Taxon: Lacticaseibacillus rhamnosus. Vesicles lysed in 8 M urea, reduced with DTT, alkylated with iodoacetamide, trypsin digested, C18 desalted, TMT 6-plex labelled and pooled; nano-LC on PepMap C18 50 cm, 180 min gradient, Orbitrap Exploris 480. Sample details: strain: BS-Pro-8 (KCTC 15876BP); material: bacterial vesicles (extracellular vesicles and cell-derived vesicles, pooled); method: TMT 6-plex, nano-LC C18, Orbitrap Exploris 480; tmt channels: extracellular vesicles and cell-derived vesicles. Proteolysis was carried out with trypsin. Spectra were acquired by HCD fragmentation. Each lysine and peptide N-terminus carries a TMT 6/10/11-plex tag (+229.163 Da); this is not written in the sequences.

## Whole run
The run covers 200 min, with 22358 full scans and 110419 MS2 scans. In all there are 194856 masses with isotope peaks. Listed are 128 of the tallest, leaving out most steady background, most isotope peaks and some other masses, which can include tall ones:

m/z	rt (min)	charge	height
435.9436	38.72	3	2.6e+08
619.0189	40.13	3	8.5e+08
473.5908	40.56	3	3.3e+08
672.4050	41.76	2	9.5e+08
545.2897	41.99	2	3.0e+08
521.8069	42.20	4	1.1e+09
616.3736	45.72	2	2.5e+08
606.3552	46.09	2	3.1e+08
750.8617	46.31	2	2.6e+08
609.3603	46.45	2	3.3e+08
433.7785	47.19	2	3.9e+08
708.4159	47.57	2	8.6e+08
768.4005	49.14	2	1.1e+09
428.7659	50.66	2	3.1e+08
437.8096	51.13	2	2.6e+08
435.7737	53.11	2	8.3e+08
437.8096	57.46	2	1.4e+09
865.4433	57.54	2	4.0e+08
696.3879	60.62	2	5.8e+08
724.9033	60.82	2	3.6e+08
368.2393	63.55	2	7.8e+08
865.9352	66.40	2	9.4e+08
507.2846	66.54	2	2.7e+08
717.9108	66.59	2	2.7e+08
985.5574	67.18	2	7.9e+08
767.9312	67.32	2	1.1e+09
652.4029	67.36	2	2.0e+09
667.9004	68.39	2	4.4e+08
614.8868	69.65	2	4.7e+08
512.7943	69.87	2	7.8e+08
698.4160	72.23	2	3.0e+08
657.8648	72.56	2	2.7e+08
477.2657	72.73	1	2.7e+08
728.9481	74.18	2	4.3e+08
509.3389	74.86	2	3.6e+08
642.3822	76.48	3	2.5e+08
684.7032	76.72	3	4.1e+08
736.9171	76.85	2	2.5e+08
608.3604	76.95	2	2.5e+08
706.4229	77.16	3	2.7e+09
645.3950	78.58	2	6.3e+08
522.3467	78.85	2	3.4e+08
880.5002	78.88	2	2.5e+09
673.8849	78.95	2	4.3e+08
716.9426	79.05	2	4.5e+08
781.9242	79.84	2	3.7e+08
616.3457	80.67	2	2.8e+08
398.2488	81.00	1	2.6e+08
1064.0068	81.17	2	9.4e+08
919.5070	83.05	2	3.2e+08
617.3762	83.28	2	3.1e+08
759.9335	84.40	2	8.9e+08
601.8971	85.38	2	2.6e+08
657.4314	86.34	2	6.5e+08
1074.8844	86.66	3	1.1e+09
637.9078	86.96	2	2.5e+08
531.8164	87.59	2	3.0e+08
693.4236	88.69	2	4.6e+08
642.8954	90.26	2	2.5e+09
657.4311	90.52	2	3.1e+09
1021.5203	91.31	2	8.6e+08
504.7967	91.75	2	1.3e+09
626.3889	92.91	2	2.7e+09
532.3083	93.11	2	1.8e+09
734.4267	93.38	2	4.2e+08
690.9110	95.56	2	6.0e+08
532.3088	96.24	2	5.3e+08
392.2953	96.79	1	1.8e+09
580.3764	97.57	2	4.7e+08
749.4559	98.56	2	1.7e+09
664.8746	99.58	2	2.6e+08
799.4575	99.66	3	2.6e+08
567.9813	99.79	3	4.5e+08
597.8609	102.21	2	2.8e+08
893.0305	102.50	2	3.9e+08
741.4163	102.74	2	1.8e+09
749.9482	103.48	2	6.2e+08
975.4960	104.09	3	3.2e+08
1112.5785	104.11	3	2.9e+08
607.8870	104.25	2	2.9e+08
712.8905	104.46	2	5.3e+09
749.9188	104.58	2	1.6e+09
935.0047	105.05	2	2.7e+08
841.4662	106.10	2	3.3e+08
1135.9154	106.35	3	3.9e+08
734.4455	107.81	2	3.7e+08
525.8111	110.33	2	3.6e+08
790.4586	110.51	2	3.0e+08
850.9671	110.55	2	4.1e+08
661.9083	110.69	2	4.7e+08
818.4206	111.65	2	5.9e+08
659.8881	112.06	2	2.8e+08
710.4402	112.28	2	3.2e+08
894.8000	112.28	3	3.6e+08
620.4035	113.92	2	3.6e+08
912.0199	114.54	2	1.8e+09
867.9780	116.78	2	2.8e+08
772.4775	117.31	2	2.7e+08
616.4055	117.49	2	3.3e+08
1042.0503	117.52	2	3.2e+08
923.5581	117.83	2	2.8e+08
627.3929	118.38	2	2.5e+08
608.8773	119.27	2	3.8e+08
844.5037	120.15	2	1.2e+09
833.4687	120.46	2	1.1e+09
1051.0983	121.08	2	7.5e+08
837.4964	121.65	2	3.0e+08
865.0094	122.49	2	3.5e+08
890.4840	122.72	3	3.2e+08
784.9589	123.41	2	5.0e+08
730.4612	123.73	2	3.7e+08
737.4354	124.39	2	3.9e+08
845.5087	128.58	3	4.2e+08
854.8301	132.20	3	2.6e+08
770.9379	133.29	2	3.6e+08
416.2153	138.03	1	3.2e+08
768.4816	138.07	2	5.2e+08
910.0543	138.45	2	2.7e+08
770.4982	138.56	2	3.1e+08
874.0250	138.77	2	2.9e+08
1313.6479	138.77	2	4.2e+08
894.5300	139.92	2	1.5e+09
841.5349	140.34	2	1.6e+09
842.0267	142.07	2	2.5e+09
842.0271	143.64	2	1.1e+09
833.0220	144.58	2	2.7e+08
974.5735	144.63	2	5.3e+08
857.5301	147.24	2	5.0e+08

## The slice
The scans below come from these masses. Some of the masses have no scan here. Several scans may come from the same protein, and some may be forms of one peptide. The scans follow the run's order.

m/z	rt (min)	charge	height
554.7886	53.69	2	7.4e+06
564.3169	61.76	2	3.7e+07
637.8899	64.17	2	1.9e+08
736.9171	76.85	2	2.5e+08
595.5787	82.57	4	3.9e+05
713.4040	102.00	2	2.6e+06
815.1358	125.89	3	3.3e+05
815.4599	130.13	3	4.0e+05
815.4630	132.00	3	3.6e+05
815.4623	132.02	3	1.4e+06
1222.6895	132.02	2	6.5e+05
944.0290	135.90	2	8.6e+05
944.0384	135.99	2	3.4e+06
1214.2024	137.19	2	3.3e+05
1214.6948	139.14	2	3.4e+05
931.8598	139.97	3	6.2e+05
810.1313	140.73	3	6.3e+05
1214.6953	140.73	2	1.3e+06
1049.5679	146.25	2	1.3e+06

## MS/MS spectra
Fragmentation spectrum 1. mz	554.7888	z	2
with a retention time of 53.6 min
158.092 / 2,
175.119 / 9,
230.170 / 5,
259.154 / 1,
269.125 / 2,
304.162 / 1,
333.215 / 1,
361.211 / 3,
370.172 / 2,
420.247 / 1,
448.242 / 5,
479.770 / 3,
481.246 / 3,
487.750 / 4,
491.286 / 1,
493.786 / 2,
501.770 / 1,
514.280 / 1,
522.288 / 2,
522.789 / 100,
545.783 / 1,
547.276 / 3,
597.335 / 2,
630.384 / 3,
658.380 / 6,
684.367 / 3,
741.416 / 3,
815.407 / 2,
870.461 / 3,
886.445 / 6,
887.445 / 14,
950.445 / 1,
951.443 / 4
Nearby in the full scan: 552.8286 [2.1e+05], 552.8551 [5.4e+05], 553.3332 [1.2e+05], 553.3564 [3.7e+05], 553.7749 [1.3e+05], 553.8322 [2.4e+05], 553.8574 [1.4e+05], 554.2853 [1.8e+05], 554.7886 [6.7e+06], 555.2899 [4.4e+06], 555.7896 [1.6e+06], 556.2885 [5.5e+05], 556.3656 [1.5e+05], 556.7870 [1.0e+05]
Leading candidate: MSPLM[Oxidation]ER, high
Source protein: Probable nitronate monooxygenase (BWR10_10110, A0A171J788)
Fragment annotation:
175.119 → y1
304.162 → y2
361.211 → b1
448.242 → b2
658.380 → b4
158.092 → y1-NH3
597.335 → y5-CH4SO
684.367 → y6-CH4SO
741.416 → b5-CH4SO
870.461 → b6-CH4SO
333.215 → a1
420.247 → a2
630.384 → a4
522.789 → prec-CH4SO²⁺
545.783 → prec-H2O²⁺
230.170 → whole tag

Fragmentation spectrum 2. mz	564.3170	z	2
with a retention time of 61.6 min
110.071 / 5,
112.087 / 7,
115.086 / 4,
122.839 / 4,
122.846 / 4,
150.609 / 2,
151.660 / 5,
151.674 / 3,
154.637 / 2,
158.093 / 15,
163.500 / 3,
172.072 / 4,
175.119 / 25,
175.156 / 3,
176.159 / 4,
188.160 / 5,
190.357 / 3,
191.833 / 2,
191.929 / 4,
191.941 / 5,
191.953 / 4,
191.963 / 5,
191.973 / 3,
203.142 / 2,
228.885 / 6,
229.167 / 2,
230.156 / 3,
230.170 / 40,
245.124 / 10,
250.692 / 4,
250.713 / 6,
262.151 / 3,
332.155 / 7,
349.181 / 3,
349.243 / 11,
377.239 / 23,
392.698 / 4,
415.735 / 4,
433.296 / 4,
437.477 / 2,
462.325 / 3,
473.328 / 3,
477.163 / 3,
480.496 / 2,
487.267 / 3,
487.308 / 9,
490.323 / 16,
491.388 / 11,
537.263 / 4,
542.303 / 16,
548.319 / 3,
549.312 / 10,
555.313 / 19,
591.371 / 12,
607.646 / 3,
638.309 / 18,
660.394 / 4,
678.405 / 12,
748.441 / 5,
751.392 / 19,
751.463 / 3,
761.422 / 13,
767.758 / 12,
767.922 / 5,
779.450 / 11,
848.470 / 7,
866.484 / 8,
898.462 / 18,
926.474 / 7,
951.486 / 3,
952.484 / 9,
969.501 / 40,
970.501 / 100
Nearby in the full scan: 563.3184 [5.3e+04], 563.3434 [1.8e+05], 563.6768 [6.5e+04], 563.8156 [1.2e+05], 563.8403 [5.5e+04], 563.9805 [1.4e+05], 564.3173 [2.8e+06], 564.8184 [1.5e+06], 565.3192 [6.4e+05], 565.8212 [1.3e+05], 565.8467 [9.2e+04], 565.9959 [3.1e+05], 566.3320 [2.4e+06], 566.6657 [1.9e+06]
Leading candidate: FLTSTSSR, high
Source protein: Probable nitronate monooxygenase (BWR10_10110, A0A171J788)
Fragment annotation:
175.119 → y1
262.151 → y2
349.181 → y3
537.263 → y5
638.309 → y6
751.392 → y7
377.239 → b1
490.323 → b2
591.371 → b3
678.405 → b4
779.450 → b5
866.484 → b6
158.093 → y1-NH3
245.124 → y2-NH3
332.155 → y3-NH3
660.394 → b4-H2O
848.470 → b6-H2O
349.243 → a1
462.325 → a2
555.313 → prec-H2O²⁺
112.087 → R-NH3 immonium
230.170 → whole tag

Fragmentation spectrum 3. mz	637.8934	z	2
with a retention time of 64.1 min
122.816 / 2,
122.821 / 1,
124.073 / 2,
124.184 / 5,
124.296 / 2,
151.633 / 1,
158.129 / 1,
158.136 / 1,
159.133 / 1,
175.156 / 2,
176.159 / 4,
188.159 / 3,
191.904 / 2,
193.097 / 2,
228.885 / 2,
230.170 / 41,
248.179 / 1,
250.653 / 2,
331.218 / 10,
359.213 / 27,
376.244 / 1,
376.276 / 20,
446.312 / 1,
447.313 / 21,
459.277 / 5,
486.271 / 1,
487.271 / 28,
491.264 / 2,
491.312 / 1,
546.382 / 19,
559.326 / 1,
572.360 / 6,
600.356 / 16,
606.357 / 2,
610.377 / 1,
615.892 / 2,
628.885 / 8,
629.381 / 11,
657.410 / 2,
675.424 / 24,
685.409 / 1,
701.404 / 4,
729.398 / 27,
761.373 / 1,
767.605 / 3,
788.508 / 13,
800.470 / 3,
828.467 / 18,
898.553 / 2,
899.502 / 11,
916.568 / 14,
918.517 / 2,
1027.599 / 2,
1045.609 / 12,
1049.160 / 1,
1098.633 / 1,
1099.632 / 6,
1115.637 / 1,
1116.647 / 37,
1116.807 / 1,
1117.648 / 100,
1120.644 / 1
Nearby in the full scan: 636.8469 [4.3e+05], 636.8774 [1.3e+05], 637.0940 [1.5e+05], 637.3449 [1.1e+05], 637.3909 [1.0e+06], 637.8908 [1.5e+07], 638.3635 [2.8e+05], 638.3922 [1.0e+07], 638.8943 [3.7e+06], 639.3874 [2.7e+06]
Leading candidate: EQIEVAK, high
Source protein: Probable nitronate monooxygenase (BWR10_10110, A0A171J788)
Fragment annotation:
376.276 → y1
447.313 → y2
546.382 → y3
675.424 → y4
788.508 → y5
916.568 → y6
359.213 → b1
487.271 → b2
600.356 → b3
729.398 → b4
828.467 → b5
899.502 → b6
657.410 → y4-H2O
898.553 → y6-H2O
331.218 → a1
459.277 → a2
572.360 → a3
701.404 → a4
800.470 → a5
628.885 → prec-H2O²⁺
629.381 → prec-NH3²⁺
230.170 → whole tag

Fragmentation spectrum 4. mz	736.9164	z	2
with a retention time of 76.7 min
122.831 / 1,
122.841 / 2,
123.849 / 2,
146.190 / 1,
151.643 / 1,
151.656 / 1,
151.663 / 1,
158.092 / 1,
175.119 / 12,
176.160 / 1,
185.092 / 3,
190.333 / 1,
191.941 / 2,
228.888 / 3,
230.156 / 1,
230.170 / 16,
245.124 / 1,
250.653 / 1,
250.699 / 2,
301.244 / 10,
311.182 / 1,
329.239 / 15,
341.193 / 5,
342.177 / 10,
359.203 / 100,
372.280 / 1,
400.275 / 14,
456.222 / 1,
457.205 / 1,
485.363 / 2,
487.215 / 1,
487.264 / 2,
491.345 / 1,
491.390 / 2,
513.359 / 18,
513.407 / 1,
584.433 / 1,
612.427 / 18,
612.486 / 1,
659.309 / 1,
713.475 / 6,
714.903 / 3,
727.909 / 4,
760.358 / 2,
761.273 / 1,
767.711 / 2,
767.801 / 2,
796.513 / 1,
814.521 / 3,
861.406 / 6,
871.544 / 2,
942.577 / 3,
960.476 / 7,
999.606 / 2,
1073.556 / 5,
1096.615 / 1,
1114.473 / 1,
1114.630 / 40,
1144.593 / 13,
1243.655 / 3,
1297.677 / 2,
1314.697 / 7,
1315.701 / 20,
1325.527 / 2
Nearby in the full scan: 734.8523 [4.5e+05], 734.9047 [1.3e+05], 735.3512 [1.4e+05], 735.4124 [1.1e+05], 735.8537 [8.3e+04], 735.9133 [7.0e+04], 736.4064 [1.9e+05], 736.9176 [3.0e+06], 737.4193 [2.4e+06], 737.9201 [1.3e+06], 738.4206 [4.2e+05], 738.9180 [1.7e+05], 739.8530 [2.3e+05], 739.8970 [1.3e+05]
Leading candidate: VALVTTGAGDPSR, high
Source protein: Probable nitronate monooxygenase (BWR10_10110, A0A171J788)
Fragment annotation:
175.119 → y1
359.203 → y3
659.309 → y7
760.358 → y8
861.406 → y9
960.476 → y10
1073.556 → y11
1144.593 → y12
329.239 → b1
400.275 → b2
513.359 → b3
612.427 → b4
713.475 → b5
814.521 → b6
871.544 → b7
942.577 → b8
999.606 → b9
1114.630 → b10
158.092 → y1-NH3
245.124 → y2-NH3
341.193 → y3-H2O
342.177 → y3-NH3
456.222 → y4-H2O
457.205 → y4-NH3
796.513 → b6-H2O
1096.615 → b10-H2O
301.244 → a1
372.280 → a2
485.363 → a3
584.433 → a4
727.909 → prec-H2O²⁺
185.092 → internal PS
230.170 → whole tag

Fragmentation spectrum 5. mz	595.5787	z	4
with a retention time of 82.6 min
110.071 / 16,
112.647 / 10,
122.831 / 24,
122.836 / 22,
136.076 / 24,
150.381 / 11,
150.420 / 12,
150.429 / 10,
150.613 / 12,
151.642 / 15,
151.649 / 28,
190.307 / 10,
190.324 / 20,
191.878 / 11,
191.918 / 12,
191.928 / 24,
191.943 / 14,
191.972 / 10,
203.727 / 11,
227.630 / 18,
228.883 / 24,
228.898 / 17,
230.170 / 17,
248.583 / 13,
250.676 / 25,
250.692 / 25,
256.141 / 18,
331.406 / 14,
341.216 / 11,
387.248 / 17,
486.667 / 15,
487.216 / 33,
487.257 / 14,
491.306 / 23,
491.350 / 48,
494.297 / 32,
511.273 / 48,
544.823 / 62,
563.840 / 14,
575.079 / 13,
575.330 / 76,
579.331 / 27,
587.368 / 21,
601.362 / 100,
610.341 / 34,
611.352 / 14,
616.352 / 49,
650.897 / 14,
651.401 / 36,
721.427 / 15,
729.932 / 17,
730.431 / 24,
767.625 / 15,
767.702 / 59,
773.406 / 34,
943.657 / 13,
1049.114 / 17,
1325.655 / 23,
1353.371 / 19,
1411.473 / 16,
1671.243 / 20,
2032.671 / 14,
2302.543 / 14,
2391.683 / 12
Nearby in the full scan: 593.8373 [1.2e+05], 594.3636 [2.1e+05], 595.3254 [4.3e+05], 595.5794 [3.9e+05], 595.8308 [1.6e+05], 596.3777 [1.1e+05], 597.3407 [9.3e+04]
Leading candidate: AKDVDTLVTGM[Oxidation]YVGHAAR at M+1, high
Source protein: Probable nitronate monooxygenase (BWR10_10110, A0A171J788)
Fragment annotation:
227.630 → y4²⁺
511.273 → y5
256.141 → y5²⁺
610.341 → y6
773.406 → y7
387.248 → b3²⁺
494.297 → b5²⁺
544.823 → b6²⁺
601.362 → b7²⁺
650.897 → b8²⁺
729.932 → b10²⁺
579.331 → prec-CH4SO⁴⁺
110.071 → H immonium
136.076 → Y immonium
230.170 → whole tag
651.401 → b8²⁺ isotope
730.431 → b10²⁺ isotope

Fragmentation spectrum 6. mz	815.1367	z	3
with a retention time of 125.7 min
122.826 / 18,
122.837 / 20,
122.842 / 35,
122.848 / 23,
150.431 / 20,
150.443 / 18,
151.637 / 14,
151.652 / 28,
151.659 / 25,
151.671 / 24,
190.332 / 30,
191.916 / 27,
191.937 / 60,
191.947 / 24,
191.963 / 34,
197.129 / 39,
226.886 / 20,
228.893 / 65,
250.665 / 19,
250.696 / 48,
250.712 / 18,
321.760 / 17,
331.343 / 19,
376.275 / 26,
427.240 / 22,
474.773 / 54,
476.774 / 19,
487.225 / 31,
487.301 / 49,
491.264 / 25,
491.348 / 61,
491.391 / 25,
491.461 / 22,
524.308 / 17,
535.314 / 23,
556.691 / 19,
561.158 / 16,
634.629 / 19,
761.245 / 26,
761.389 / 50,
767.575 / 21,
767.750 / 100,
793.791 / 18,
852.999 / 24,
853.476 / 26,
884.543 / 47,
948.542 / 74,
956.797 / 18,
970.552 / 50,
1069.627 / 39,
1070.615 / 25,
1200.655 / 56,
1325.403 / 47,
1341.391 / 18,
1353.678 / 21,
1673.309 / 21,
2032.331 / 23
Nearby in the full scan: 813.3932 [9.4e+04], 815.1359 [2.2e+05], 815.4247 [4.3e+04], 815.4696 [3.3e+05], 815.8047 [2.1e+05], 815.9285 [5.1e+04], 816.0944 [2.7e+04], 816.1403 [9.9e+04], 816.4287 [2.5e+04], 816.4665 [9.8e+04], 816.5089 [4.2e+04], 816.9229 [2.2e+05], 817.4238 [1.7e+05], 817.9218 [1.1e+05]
Leading candidate: LQQNGTVVMPVVPSVAM[Oxidation]AK, fairly high
Source protein: Probable nitronate monooxygenase (BWR10_10110, A0A171J788)
Fragment annotation:
376.275 → y1
948.542 → y7
474.773 → y7²⁺
524.308 → y8²⁺
970.552 → b7
1069.627 → b8
1200.655 → b9
884.543 → y7-CH4SO
853.476 → b6-H2O

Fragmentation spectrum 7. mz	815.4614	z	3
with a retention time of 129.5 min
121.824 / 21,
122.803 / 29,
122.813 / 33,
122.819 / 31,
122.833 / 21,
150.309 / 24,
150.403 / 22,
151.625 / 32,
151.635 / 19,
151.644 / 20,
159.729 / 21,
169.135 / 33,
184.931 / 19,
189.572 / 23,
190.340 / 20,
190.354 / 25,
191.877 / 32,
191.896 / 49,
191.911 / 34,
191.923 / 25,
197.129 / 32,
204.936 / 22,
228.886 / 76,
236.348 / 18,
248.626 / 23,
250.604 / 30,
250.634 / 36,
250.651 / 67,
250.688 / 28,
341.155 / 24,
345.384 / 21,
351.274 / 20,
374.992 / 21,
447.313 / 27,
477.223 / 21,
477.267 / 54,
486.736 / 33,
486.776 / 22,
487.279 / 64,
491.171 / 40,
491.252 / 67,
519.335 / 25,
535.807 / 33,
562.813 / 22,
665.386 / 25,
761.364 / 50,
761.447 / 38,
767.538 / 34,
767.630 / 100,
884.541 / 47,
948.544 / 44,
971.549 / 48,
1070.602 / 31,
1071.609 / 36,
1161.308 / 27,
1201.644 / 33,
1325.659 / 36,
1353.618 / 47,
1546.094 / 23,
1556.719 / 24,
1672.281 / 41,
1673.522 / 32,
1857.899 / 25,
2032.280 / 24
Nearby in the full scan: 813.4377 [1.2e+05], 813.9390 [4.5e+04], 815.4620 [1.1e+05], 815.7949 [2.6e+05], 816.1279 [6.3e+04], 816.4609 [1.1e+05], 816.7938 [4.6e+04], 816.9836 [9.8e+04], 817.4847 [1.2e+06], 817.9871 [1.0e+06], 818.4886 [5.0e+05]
Leading candidate: LQQN[Deamidated]GTVVMPVVPSVAM[Oxidation]AK, low
Source protein: Probable nitronate monooxygenase (BWR10_10110, A0A171J788), if the peptide is right
Fragment annotation:
447.313 → y2
665.386 → y4
948.544 → y7
971.549 → b7
1070.602 → b8
1201.644 → b9
884.541 → y7-CH4SO
1071.609 → b8 isotope

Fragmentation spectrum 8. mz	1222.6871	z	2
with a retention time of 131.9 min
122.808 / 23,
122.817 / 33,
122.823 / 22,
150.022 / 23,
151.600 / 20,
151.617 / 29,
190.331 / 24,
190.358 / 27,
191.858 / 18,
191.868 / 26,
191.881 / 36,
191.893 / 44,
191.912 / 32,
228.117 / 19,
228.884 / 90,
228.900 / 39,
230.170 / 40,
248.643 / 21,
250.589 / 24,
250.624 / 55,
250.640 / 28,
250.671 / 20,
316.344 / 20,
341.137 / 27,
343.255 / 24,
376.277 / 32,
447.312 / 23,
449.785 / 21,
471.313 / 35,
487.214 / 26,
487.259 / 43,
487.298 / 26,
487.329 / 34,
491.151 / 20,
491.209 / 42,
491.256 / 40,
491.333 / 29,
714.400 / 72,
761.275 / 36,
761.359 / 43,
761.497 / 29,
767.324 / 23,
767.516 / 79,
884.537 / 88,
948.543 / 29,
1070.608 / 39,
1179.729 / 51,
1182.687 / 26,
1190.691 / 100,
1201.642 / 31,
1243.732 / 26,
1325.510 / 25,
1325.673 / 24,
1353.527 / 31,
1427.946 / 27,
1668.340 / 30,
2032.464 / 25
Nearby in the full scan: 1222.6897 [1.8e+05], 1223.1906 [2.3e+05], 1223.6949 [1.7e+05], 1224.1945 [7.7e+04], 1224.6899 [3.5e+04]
Relative to scan 6, this peptide measures about 0.97 Da heavier. The peaks in common include scan 6's y1 and y7. Shifted by that mass: that scan's b8 to 1070.608, b9 to 1201.642.
Leading candidate: LQQN[Deamidated]GTVVMPVVPSVAM[Oxidation]AK, fairly high
Source protein: Probable nitronate monooxygenase (BWR10_10110, A0A171J788)
Fragment annotation:
376.277 → y1
447.312 → y2
948.543 → y7
1243.732 → y10
343.255 → b1
471.313 → b2
714.400 → b4
1070.608 → b8
1201.642 → b9
884.537 → y7-CH4SO
1179.729 → y10-CH4SO
1190.691 → prec-CH4SO²⁺
230.170 → whole tag

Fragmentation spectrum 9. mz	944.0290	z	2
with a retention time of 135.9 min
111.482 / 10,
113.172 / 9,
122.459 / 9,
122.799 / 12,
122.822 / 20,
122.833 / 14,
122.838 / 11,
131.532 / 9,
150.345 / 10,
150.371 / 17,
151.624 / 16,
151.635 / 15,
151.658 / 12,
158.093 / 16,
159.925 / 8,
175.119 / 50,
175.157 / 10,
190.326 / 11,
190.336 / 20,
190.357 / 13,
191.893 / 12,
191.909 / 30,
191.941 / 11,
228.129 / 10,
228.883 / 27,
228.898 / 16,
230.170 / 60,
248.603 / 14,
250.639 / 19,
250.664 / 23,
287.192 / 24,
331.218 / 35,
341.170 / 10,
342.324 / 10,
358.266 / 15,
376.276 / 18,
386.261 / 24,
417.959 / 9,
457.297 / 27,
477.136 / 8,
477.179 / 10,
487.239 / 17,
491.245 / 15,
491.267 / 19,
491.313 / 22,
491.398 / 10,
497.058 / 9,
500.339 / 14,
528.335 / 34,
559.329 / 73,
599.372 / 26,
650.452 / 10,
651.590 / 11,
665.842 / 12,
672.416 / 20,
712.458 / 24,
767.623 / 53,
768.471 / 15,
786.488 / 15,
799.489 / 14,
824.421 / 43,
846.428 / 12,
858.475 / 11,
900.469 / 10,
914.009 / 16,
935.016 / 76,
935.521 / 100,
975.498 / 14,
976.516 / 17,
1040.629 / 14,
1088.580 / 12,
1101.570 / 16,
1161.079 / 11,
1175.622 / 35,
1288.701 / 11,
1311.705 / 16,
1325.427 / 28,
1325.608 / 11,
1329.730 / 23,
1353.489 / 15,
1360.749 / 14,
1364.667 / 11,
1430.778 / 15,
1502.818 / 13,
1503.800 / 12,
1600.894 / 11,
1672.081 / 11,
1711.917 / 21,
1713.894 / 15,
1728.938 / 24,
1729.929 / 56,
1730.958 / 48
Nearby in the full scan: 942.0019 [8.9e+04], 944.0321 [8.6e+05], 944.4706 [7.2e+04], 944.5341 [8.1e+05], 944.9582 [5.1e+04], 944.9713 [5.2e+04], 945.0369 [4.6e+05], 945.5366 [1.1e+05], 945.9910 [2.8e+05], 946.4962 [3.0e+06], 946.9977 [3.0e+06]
Leading candidate: GVAAALSLGAVGVQMGTR, fairly high
Source protein: Probable nitronate monooxygenase (BWR10_10110, A0A171J788)
Fragment annotation:
175.119 → y1
975.498 → y10
1088.580 → y11
1175.622 → y12
1288.701 → y13
1430.778 → y15
1600.894 → y17
287.192 → b1
386.261 → b2
457.297 → b3
528.335 → b4
599.372 → b5
712.458 → b6
799.489 → b7
1040.629 → b10
158.093 → y1-NH3
900.469 → y9-H2O
358.266 → a2
500.339 → a4
935.521 → prec-NH3²⁺
230.170 → whole tag

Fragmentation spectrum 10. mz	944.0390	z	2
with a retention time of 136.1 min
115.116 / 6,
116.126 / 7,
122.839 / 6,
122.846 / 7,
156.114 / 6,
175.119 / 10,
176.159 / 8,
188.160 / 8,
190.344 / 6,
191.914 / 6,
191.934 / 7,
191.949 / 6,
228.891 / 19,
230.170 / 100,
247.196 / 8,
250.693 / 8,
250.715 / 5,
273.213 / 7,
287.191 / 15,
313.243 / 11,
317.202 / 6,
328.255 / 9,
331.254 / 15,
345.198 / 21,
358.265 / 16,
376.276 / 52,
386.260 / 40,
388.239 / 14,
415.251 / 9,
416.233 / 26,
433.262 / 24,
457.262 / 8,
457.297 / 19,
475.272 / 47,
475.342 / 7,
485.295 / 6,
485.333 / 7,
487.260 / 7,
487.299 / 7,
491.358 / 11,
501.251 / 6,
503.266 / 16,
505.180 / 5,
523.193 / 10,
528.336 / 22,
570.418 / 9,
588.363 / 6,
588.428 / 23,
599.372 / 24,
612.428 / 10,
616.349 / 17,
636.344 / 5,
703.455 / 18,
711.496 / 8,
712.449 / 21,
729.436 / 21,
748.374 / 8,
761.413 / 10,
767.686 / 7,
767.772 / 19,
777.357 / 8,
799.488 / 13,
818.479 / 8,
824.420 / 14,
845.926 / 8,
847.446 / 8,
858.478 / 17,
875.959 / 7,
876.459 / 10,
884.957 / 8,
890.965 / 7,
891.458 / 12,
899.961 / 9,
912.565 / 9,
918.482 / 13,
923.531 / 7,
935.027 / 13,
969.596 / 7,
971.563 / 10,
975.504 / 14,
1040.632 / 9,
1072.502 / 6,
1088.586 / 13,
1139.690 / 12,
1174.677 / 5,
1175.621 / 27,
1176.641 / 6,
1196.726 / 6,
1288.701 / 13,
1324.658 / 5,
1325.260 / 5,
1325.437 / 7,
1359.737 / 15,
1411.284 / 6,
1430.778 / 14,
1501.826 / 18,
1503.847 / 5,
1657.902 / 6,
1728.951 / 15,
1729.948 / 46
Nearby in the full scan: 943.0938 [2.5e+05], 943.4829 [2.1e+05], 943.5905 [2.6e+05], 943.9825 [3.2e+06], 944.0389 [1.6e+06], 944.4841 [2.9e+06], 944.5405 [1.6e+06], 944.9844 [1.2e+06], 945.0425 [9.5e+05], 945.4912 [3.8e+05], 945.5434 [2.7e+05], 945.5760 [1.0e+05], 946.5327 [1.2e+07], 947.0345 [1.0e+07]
Same precursor as scan 9 and at about the same time. The peaks in common include that scan's b7, b10, y1, y10, y11, y12, y13 and y15.
Leading candidate: GVAAALSLGAVGVQMGTR, high
Source protein: Probable nitronate monooxygenase (BWR10_10110, A0A171J788)
Fragment annotation:
175.119 → y1
748.374 → y7
847.446 → y8
918.482 → y9
975.504 → y10
1088.586 → y11
1175.621 → y12
1288.701 → y13
1359.737 → y14
1430.778 → y15
1501.826 → y16
287.191 → b1
386.260 → b2
457.297 → b3
528.336 → b4
599.372 → b5
712.449 → b6
799.488 → b7
912.565 → b8
969.596 → b9
1040.632 → b10
1139.690 → b11
1196.726 → b12
636.344 → y13-NH3²⁺
358.265 → a2
935.027 → prec-H2O²⁺
230.170 → whole tag

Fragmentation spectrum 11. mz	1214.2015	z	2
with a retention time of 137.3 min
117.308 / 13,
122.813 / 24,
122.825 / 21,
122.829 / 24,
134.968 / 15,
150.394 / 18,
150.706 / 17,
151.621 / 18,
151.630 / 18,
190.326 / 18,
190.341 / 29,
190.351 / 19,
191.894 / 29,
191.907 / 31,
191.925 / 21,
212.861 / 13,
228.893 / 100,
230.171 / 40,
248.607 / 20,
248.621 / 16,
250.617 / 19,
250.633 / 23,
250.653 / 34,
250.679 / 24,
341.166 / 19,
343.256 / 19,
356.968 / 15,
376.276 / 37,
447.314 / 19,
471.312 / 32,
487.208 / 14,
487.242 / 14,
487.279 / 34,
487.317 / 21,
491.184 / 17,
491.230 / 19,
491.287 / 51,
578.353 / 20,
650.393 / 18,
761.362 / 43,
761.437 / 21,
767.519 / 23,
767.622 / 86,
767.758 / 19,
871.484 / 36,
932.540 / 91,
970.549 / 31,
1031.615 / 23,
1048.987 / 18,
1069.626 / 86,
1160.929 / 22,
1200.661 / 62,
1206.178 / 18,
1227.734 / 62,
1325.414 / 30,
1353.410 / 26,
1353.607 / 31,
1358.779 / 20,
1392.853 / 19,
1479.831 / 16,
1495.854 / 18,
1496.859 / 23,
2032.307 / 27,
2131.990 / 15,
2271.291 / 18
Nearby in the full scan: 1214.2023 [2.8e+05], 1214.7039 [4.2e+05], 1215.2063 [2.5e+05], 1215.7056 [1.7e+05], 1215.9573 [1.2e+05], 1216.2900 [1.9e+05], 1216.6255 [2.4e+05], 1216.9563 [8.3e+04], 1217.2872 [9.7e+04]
Against scan 6, this peptide measures about 16.00 Da lighter. Recurring here: that scan's b7, b8, b9 and y1. Shifted by that mass: scan 6's y7 to 932.540.
Leading candidate: LQQNGTVVMPVVPSVAMAK, high
Source protein: Probable nitronate monooxygenase (BWR10_10110, A0A171J788)
Fragment annotation:
376.276 → y1
447.314 → y2
578.353 → y3
932.540 → y7
1031.615 → y8
1227.734 → y10
1358.779 → y11
343.256 → b1
471.312 → b2
871.484 → b6
970.549 → b7
1069.626 → b8
1200.661 → b9
1495.854 → b12
230.171 → whole tag
1496.859 → b12 isotope

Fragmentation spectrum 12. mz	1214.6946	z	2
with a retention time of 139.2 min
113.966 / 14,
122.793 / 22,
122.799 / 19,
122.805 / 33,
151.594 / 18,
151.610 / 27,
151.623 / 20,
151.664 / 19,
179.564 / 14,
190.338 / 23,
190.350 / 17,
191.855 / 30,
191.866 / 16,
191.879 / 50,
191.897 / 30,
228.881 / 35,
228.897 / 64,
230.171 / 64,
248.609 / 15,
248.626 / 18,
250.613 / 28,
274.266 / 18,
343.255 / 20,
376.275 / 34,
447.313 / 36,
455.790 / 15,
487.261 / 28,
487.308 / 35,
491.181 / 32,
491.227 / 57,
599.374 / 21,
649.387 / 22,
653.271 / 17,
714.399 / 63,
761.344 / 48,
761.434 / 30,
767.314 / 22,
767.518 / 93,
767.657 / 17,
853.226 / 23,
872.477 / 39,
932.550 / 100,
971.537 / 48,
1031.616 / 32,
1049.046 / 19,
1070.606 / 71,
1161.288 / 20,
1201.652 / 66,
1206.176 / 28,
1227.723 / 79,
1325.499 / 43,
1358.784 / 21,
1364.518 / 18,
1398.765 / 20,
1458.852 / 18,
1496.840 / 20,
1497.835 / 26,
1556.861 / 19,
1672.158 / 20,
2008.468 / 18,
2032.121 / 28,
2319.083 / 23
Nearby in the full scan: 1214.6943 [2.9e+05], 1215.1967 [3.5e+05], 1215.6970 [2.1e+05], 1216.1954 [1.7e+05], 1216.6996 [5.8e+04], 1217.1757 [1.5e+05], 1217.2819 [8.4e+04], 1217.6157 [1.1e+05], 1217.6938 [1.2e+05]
Against scan 11, this peptide measures about 0.99 Da heavier. The peaks in common include scan 11's b1, y1, y2, y7, y8, y10 and y11. Shifted by that mass: scan 11's b6 to 872.477, b7 to 971.537, b8 to 1070.606, b9 to 1201.652, b12 to 1496.840.
Leading candidate: LQQN[Deamidated]GTVVMPVVPSVAMAK, high
Source protein: Probable nitronate monooxygenase (BWR10_10110, A0A171J788)
Fragment annotation:
376.275 → y1
447.313 → y2
649.387 → y4
932.550 → y7
1031.616 → y8
1227.723 → y10
1358.784 → y11
343.255 → b1
599.374 → b3
714.399 → b4
872.477 → b6
971.537 → b7
1070.606 → b8
1201.652 → b9
1496.840 → b12
1206.176 → prec-NH3²⁺
230.171 → whole tag
1497.835 → b12 isotope

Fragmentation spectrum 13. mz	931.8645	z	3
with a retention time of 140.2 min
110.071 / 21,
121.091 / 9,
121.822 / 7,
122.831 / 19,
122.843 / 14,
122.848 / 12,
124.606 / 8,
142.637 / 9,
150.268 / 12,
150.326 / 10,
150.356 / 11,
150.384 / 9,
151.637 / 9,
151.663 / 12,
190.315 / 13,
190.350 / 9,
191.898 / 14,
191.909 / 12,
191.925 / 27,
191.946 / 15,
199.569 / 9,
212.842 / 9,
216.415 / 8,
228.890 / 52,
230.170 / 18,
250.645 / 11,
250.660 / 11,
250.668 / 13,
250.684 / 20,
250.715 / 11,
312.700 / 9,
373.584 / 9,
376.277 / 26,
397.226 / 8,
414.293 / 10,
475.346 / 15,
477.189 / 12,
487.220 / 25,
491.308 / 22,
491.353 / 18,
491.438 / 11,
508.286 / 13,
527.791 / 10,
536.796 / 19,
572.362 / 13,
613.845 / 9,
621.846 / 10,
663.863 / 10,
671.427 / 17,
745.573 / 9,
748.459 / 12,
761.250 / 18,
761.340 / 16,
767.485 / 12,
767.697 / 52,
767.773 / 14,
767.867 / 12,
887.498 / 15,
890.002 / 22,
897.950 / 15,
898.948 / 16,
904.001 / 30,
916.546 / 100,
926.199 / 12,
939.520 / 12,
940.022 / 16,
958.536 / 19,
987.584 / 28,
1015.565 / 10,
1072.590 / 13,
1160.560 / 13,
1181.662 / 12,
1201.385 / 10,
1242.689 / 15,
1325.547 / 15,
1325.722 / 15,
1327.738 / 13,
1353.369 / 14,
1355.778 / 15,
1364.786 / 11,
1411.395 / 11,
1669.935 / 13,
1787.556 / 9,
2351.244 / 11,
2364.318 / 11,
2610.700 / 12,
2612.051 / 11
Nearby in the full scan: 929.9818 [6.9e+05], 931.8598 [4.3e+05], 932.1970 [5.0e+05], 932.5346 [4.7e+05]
Leading candidate: LAASVSEAGGLGIIGSGHAPASWVK, high
Source protein: Probable nitronate monooxygenase (BWR10_10110, A0A171J788)
Fragment annotation:
376.277 → y1
475.346 → y2
748.459 → y4
916.546 → y6
987.584 → y7
1181.662 → y9
1325.722 → y11
890.002 → y16²⁺
414.293 → b2
572.362 → b4
671.427 → b5
887.498 → b7
958.536 → b8
1015.565 → b9
1072.590 → b10
1242.689 → b12
1355.778 → b13
1669.935 → b17
904.001 → b18²⁺
939.520 → b19²⁺
110.071 → H immonium
230.170 → whole tag
940.022 → b19²⁺ isotope

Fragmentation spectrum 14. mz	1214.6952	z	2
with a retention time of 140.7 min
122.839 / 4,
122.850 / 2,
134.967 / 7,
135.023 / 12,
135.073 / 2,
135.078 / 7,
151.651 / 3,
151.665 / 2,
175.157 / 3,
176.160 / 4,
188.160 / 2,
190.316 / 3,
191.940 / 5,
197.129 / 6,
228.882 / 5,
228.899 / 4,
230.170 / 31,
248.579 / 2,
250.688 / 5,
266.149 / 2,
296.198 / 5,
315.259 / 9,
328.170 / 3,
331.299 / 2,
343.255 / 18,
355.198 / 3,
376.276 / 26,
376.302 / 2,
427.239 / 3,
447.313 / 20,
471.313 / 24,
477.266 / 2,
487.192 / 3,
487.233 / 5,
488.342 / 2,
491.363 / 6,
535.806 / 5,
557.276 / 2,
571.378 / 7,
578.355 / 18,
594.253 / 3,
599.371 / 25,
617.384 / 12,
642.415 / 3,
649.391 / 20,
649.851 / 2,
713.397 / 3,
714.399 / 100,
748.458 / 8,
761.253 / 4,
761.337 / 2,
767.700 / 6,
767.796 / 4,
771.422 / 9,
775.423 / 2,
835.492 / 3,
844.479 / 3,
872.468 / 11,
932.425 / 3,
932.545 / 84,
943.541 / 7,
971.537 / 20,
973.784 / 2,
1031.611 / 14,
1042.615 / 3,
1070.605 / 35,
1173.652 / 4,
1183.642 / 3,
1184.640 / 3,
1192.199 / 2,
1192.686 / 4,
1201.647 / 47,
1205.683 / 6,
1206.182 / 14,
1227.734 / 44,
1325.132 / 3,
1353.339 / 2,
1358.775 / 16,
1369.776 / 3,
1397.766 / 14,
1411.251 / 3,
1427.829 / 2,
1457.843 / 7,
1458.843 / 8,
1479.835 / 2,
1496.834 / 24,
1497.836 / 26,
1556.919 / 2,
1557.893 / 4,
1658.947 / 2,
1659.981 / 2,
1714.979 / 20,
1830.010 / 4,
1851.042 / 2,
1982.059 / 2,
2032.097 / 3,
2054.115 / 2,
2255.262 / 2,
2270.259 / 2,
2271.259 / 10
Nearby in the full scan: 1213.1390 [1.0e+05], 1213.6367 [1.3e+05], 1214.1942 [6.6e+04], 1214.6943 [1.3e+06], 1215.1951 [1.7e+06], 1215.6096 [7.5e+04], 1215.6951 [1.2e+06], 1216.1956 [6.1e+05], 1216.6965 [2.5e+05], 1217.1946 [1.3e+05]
The same precursor as scan 12, but 2 min later. Shared peaks include that scan's b12, y1, y2, y4, y7, y8, y10 and y11.
Leading candidate: LQQN[Deamidated]GTVVMPVVPSVAMAK, high
Source protein: Probable nitronate monooxygenase (BWR10_10110, A0A171J788)
Fragment annotation:
376.276 → y1
447.313 → y2
578.355 → y3
649.391 → y4
748.458 → y5
835.492 → y6
932.545 → y7
1031.611 → y8
1227.734 → y10
1358.775 → y11
1457.843 → y12
1556.919 → y13
1714.979 → y15
1830.010 → y16
343.255 → b1
471.313 → b2
599.371 → b3
714.399 → b4
771.422 → b5
872.468 → b6
971.537 → b7
1070.605 → b8
1201.647 → b9
1397.766 → b11
1496.834 → b12
1851.042 → b16
1982.059 → b17
1183.642 → b9-H2O
315.259 → a1
571.378 → a3
844.479 → a6
943.541 → a7
1042.615 → a8
1173.652 → a9
1369.776 → a11
1205.683 → prec-H2O²⁺
1206.182 → prec-NH3²⁺
197.129 → internal PV
296.198 → internal PVV
328.170 → internal VMP
355.198 → internal PSVA
427.239 → internal VVMP
557.276 → internal PSVAMA
230.170 → whole tag
1184.640 → b9-H2O isotope
1458.843 → y12 isotope
1497.836 → b12 isotope

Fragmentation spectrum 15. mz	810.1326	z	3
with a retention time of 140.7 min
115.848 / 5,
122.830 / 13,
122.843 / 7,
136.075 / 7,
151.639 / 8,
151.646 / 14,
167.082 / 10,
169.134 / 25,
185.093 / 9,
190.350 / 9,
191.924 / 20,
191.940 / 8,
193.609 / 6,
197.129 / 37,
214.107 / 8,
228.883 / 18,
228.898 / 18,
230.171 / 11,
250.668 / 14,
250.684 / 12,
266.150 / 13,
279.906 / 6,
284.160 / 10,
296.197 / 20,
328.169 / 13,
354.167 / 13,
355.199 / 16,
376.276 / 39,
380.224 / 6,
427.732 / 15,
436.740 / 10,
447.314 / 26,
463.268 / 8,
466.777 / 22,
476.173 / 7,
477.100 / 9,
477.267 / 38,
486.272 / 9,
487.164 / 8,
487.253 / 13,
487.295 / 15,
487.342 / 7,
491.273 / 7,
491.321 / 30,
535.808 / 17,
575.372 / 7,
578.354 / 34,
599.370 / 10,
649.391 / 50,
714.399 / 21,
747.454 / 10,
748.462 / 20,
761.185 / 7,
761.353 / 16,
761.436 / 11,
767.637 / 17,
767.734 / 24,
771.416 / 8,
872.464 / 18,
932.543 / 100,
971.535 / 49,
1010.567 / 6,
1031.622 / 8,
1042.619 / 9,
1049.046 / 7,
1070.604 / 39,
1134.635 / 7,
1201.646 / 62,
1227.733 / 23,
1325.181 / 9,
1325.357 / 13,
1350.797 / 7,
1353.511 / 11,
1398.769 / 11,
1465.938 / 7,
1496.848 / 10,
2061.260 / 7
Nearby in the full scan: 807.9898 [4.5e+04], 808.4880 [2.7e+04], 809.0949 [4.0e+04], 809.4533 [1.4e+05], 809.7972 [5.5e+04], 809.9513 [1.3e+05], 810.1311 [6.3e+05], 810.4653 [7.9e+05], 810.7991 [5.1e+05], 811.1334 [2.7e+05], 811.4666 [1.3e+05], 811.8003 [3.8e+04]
The same neutral mass as scan 14, at another charge and at about the same time. Recurring here: scan 14's y1, y2, y3, y4, y5, y7, y8 and y10.
Leading candidate: LQQN[Deamidated]GTVVMPVVPSVAMAK, high
Source protein: Probable nitronate monooxygenase (BWR10_10110, A0A171J788)
Fragment annotation:
376.276 → y1
447.314 → y2
578.354 → y3
649.391 → y4
748.462 → y5
932.543 → y7
466.777 → y7²⁺
1031.622 → y8
1227.733 → y10
599.370 → b3
714.399 → b4
771.416 → b5
872.464 → b6
971.535 → b7
1070.604 → b8
1201.646 → b9
1496.848 → b12
167.082 → internal PS-H2O
169.134 → internal PV-CO
185.093 → internal PS
197.129 → internal PV
266.150 → internal VPS-H2O
284.160 → internal VPS
296.197 → internal PVV
328.169 → internal VMP
355.199 → internal PSVA
230.171 → whole tag

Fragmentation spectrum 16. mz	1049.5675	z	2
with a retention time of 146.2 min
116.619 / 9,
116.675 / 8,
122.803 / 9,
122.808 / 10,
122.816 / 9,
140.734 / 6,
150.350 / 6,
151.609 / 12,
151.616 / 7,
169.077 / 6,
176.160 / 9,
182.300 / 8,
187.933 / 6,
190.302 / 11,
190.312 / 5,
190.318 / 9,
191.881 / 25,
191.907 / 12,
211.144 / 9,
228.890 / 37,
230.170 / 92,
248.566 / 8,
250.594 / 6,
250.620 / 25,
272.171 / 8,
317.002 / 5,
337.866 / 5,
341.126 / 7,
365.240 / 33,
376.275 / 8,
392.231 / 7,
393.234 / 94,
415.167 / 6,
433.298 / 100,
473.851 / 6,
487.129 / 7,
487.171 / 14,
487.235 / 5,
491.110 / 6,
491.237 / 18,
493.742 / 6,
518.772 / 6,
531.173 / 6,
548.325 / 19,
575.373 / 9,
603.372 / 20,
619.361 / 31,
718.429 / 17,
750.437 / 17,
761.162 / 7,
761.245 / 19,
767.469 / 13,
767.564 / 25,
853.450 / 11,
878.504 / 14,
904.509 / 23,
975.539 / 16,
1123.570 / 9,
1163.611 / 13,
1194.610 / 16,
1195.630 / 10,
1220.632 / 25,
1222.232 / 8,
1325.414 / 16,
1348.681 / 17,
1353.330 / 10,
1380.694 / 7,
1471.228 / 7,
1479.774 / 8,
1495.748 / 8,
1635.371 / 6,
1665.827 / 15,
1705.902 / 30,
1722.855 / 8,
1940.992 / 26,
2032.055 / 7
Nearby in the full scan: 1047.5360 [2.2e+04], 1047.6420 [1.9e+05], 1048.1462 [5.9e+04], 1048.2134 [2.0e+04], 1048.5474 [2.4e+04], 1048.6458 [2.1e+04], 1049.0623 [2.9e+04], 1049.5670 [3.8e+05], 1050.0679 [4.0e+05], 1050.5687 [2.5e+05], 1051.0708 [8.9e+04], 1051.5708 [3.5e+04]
Leading candidate: YPLFQGGMAWVADGK, high
Source protein: Probable nitronate monooxygenase (BWR10_10110, A0A171J788)
Fragment annotation:
376.275 → y1
433.298 → y2
548.325 → y3
619.361 → y4
718.429 → y5
904.509 → y6
975.539 → y7
1163.611 → y9
1220.632 → y10
1348.681 → y11
1495.748 → y12
1705.902 → y14
853.450 → y14²⁺
393.234 → b1
603.372 → b3
750.437 → b4
878.504 → b5
1123.570 → b8
1194.610 → b9
1380.694 → b10
1479.774 → b11
1665.827 → b13
1722.855 → b14
365.240 → a1
575.373 → a3
211.144 → internal PL
230.170 → whole tag

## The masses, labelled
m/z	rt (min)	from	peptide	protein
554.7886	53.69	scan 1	MSPLM[Oxidation]ER	Probable nitronate monooxygenase (A0A171J788)
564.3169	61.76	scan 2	FLTSTSSR	Probable nitronate monooxygenase (A0A171J788)
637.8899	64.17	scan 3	EQIEVAK	Probable nitronate monooxygenase (A0A171J788)
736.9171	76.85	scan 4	VALVTTGAGDPSR	Probable nitronate monooxygenase (A0A171J788)
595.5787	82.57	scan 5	AKDVDTLVTGM[Oxidation]YVGHAAR at M+1	Probable nitronate monooxygenase (A0A171J788)
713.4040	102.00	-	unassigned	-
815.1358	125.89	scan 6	LQQNGTVVMPVVPSVAM[Oxidation]AK	Probable nitronate monooxygenase (A0A171J788)
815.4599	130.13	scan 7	LQQN[Deamidated]GTVVMPVVPSVAM[Oxidation]AK (only a guess)	Probable nitronate monooxygenase (A0A171J788), if the peptide is right
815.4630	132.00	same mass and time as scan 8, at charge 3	LQQN[Deamidated]GTVVMPVVPSVAM[Oxidation]AK	Probable nitronate monooxygenase (A0A171J788)
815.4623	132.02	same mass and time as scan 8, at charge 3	LQQN[Deamidated]GTVVMPVVPSVAM[Oxidation]AK	Probable nitronate monooxygenase (A0A171J788)
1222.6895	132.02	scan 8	LQQN[Deamidated]GTVVMPVVPSVAM[Oxidation]AK	Probable nitronate monooxygenase (A0A171J788)
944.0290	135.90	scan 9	GVAAALSLGAVGVQMGTR	Probable nitronate monooxygenase (A0A171J788)
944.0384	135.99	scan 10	GVAAALSLGAVGVQMGTR	Probable nitronate monooxygenase (A0A171J788)
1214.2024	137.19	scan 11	LQQNGTVVMPVVPSVAMAK	Probable nitronate monooxygenase (A0A171J788)
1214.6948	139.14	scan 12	LQQN[Deamidated]GTVVMPVVPSVAMAK	Probable nitronate monooxygenase (A0A171J788)
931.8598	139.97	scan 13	LAASVSEAGGLGIIGSGHAPASWVK	Probable nitronate monooxygenase (A0A171J788)
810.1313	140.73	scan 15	LQQN[Deamidated]GTVVMPVVPSVAMAK	Probable nitronate monooxygenase (A0A171J788)
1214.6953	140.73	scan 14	LQQN[Deamidated]GTVVMPVVPSVAMAK	Probable nitronate monooxygenase (A0A171J788)
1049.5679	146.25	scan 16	YPLFQGGMAWVADGK	Probable nitronate monooxygenase (A0A171J788)

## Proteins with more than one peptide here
- Scans 1, 2, 3, 4, 5, 6, 8, 9, 10, 11, 12, 13, 14, 15 and 16: 9 peptides of Probable nitronate monooxygenase (BWR10_10110, A0A171J788). These scans cover residues 1-7, 12-58, 88-100, 105-123, 175-200 and 212-229 of its 326 residues. Scan 7 may belong here too.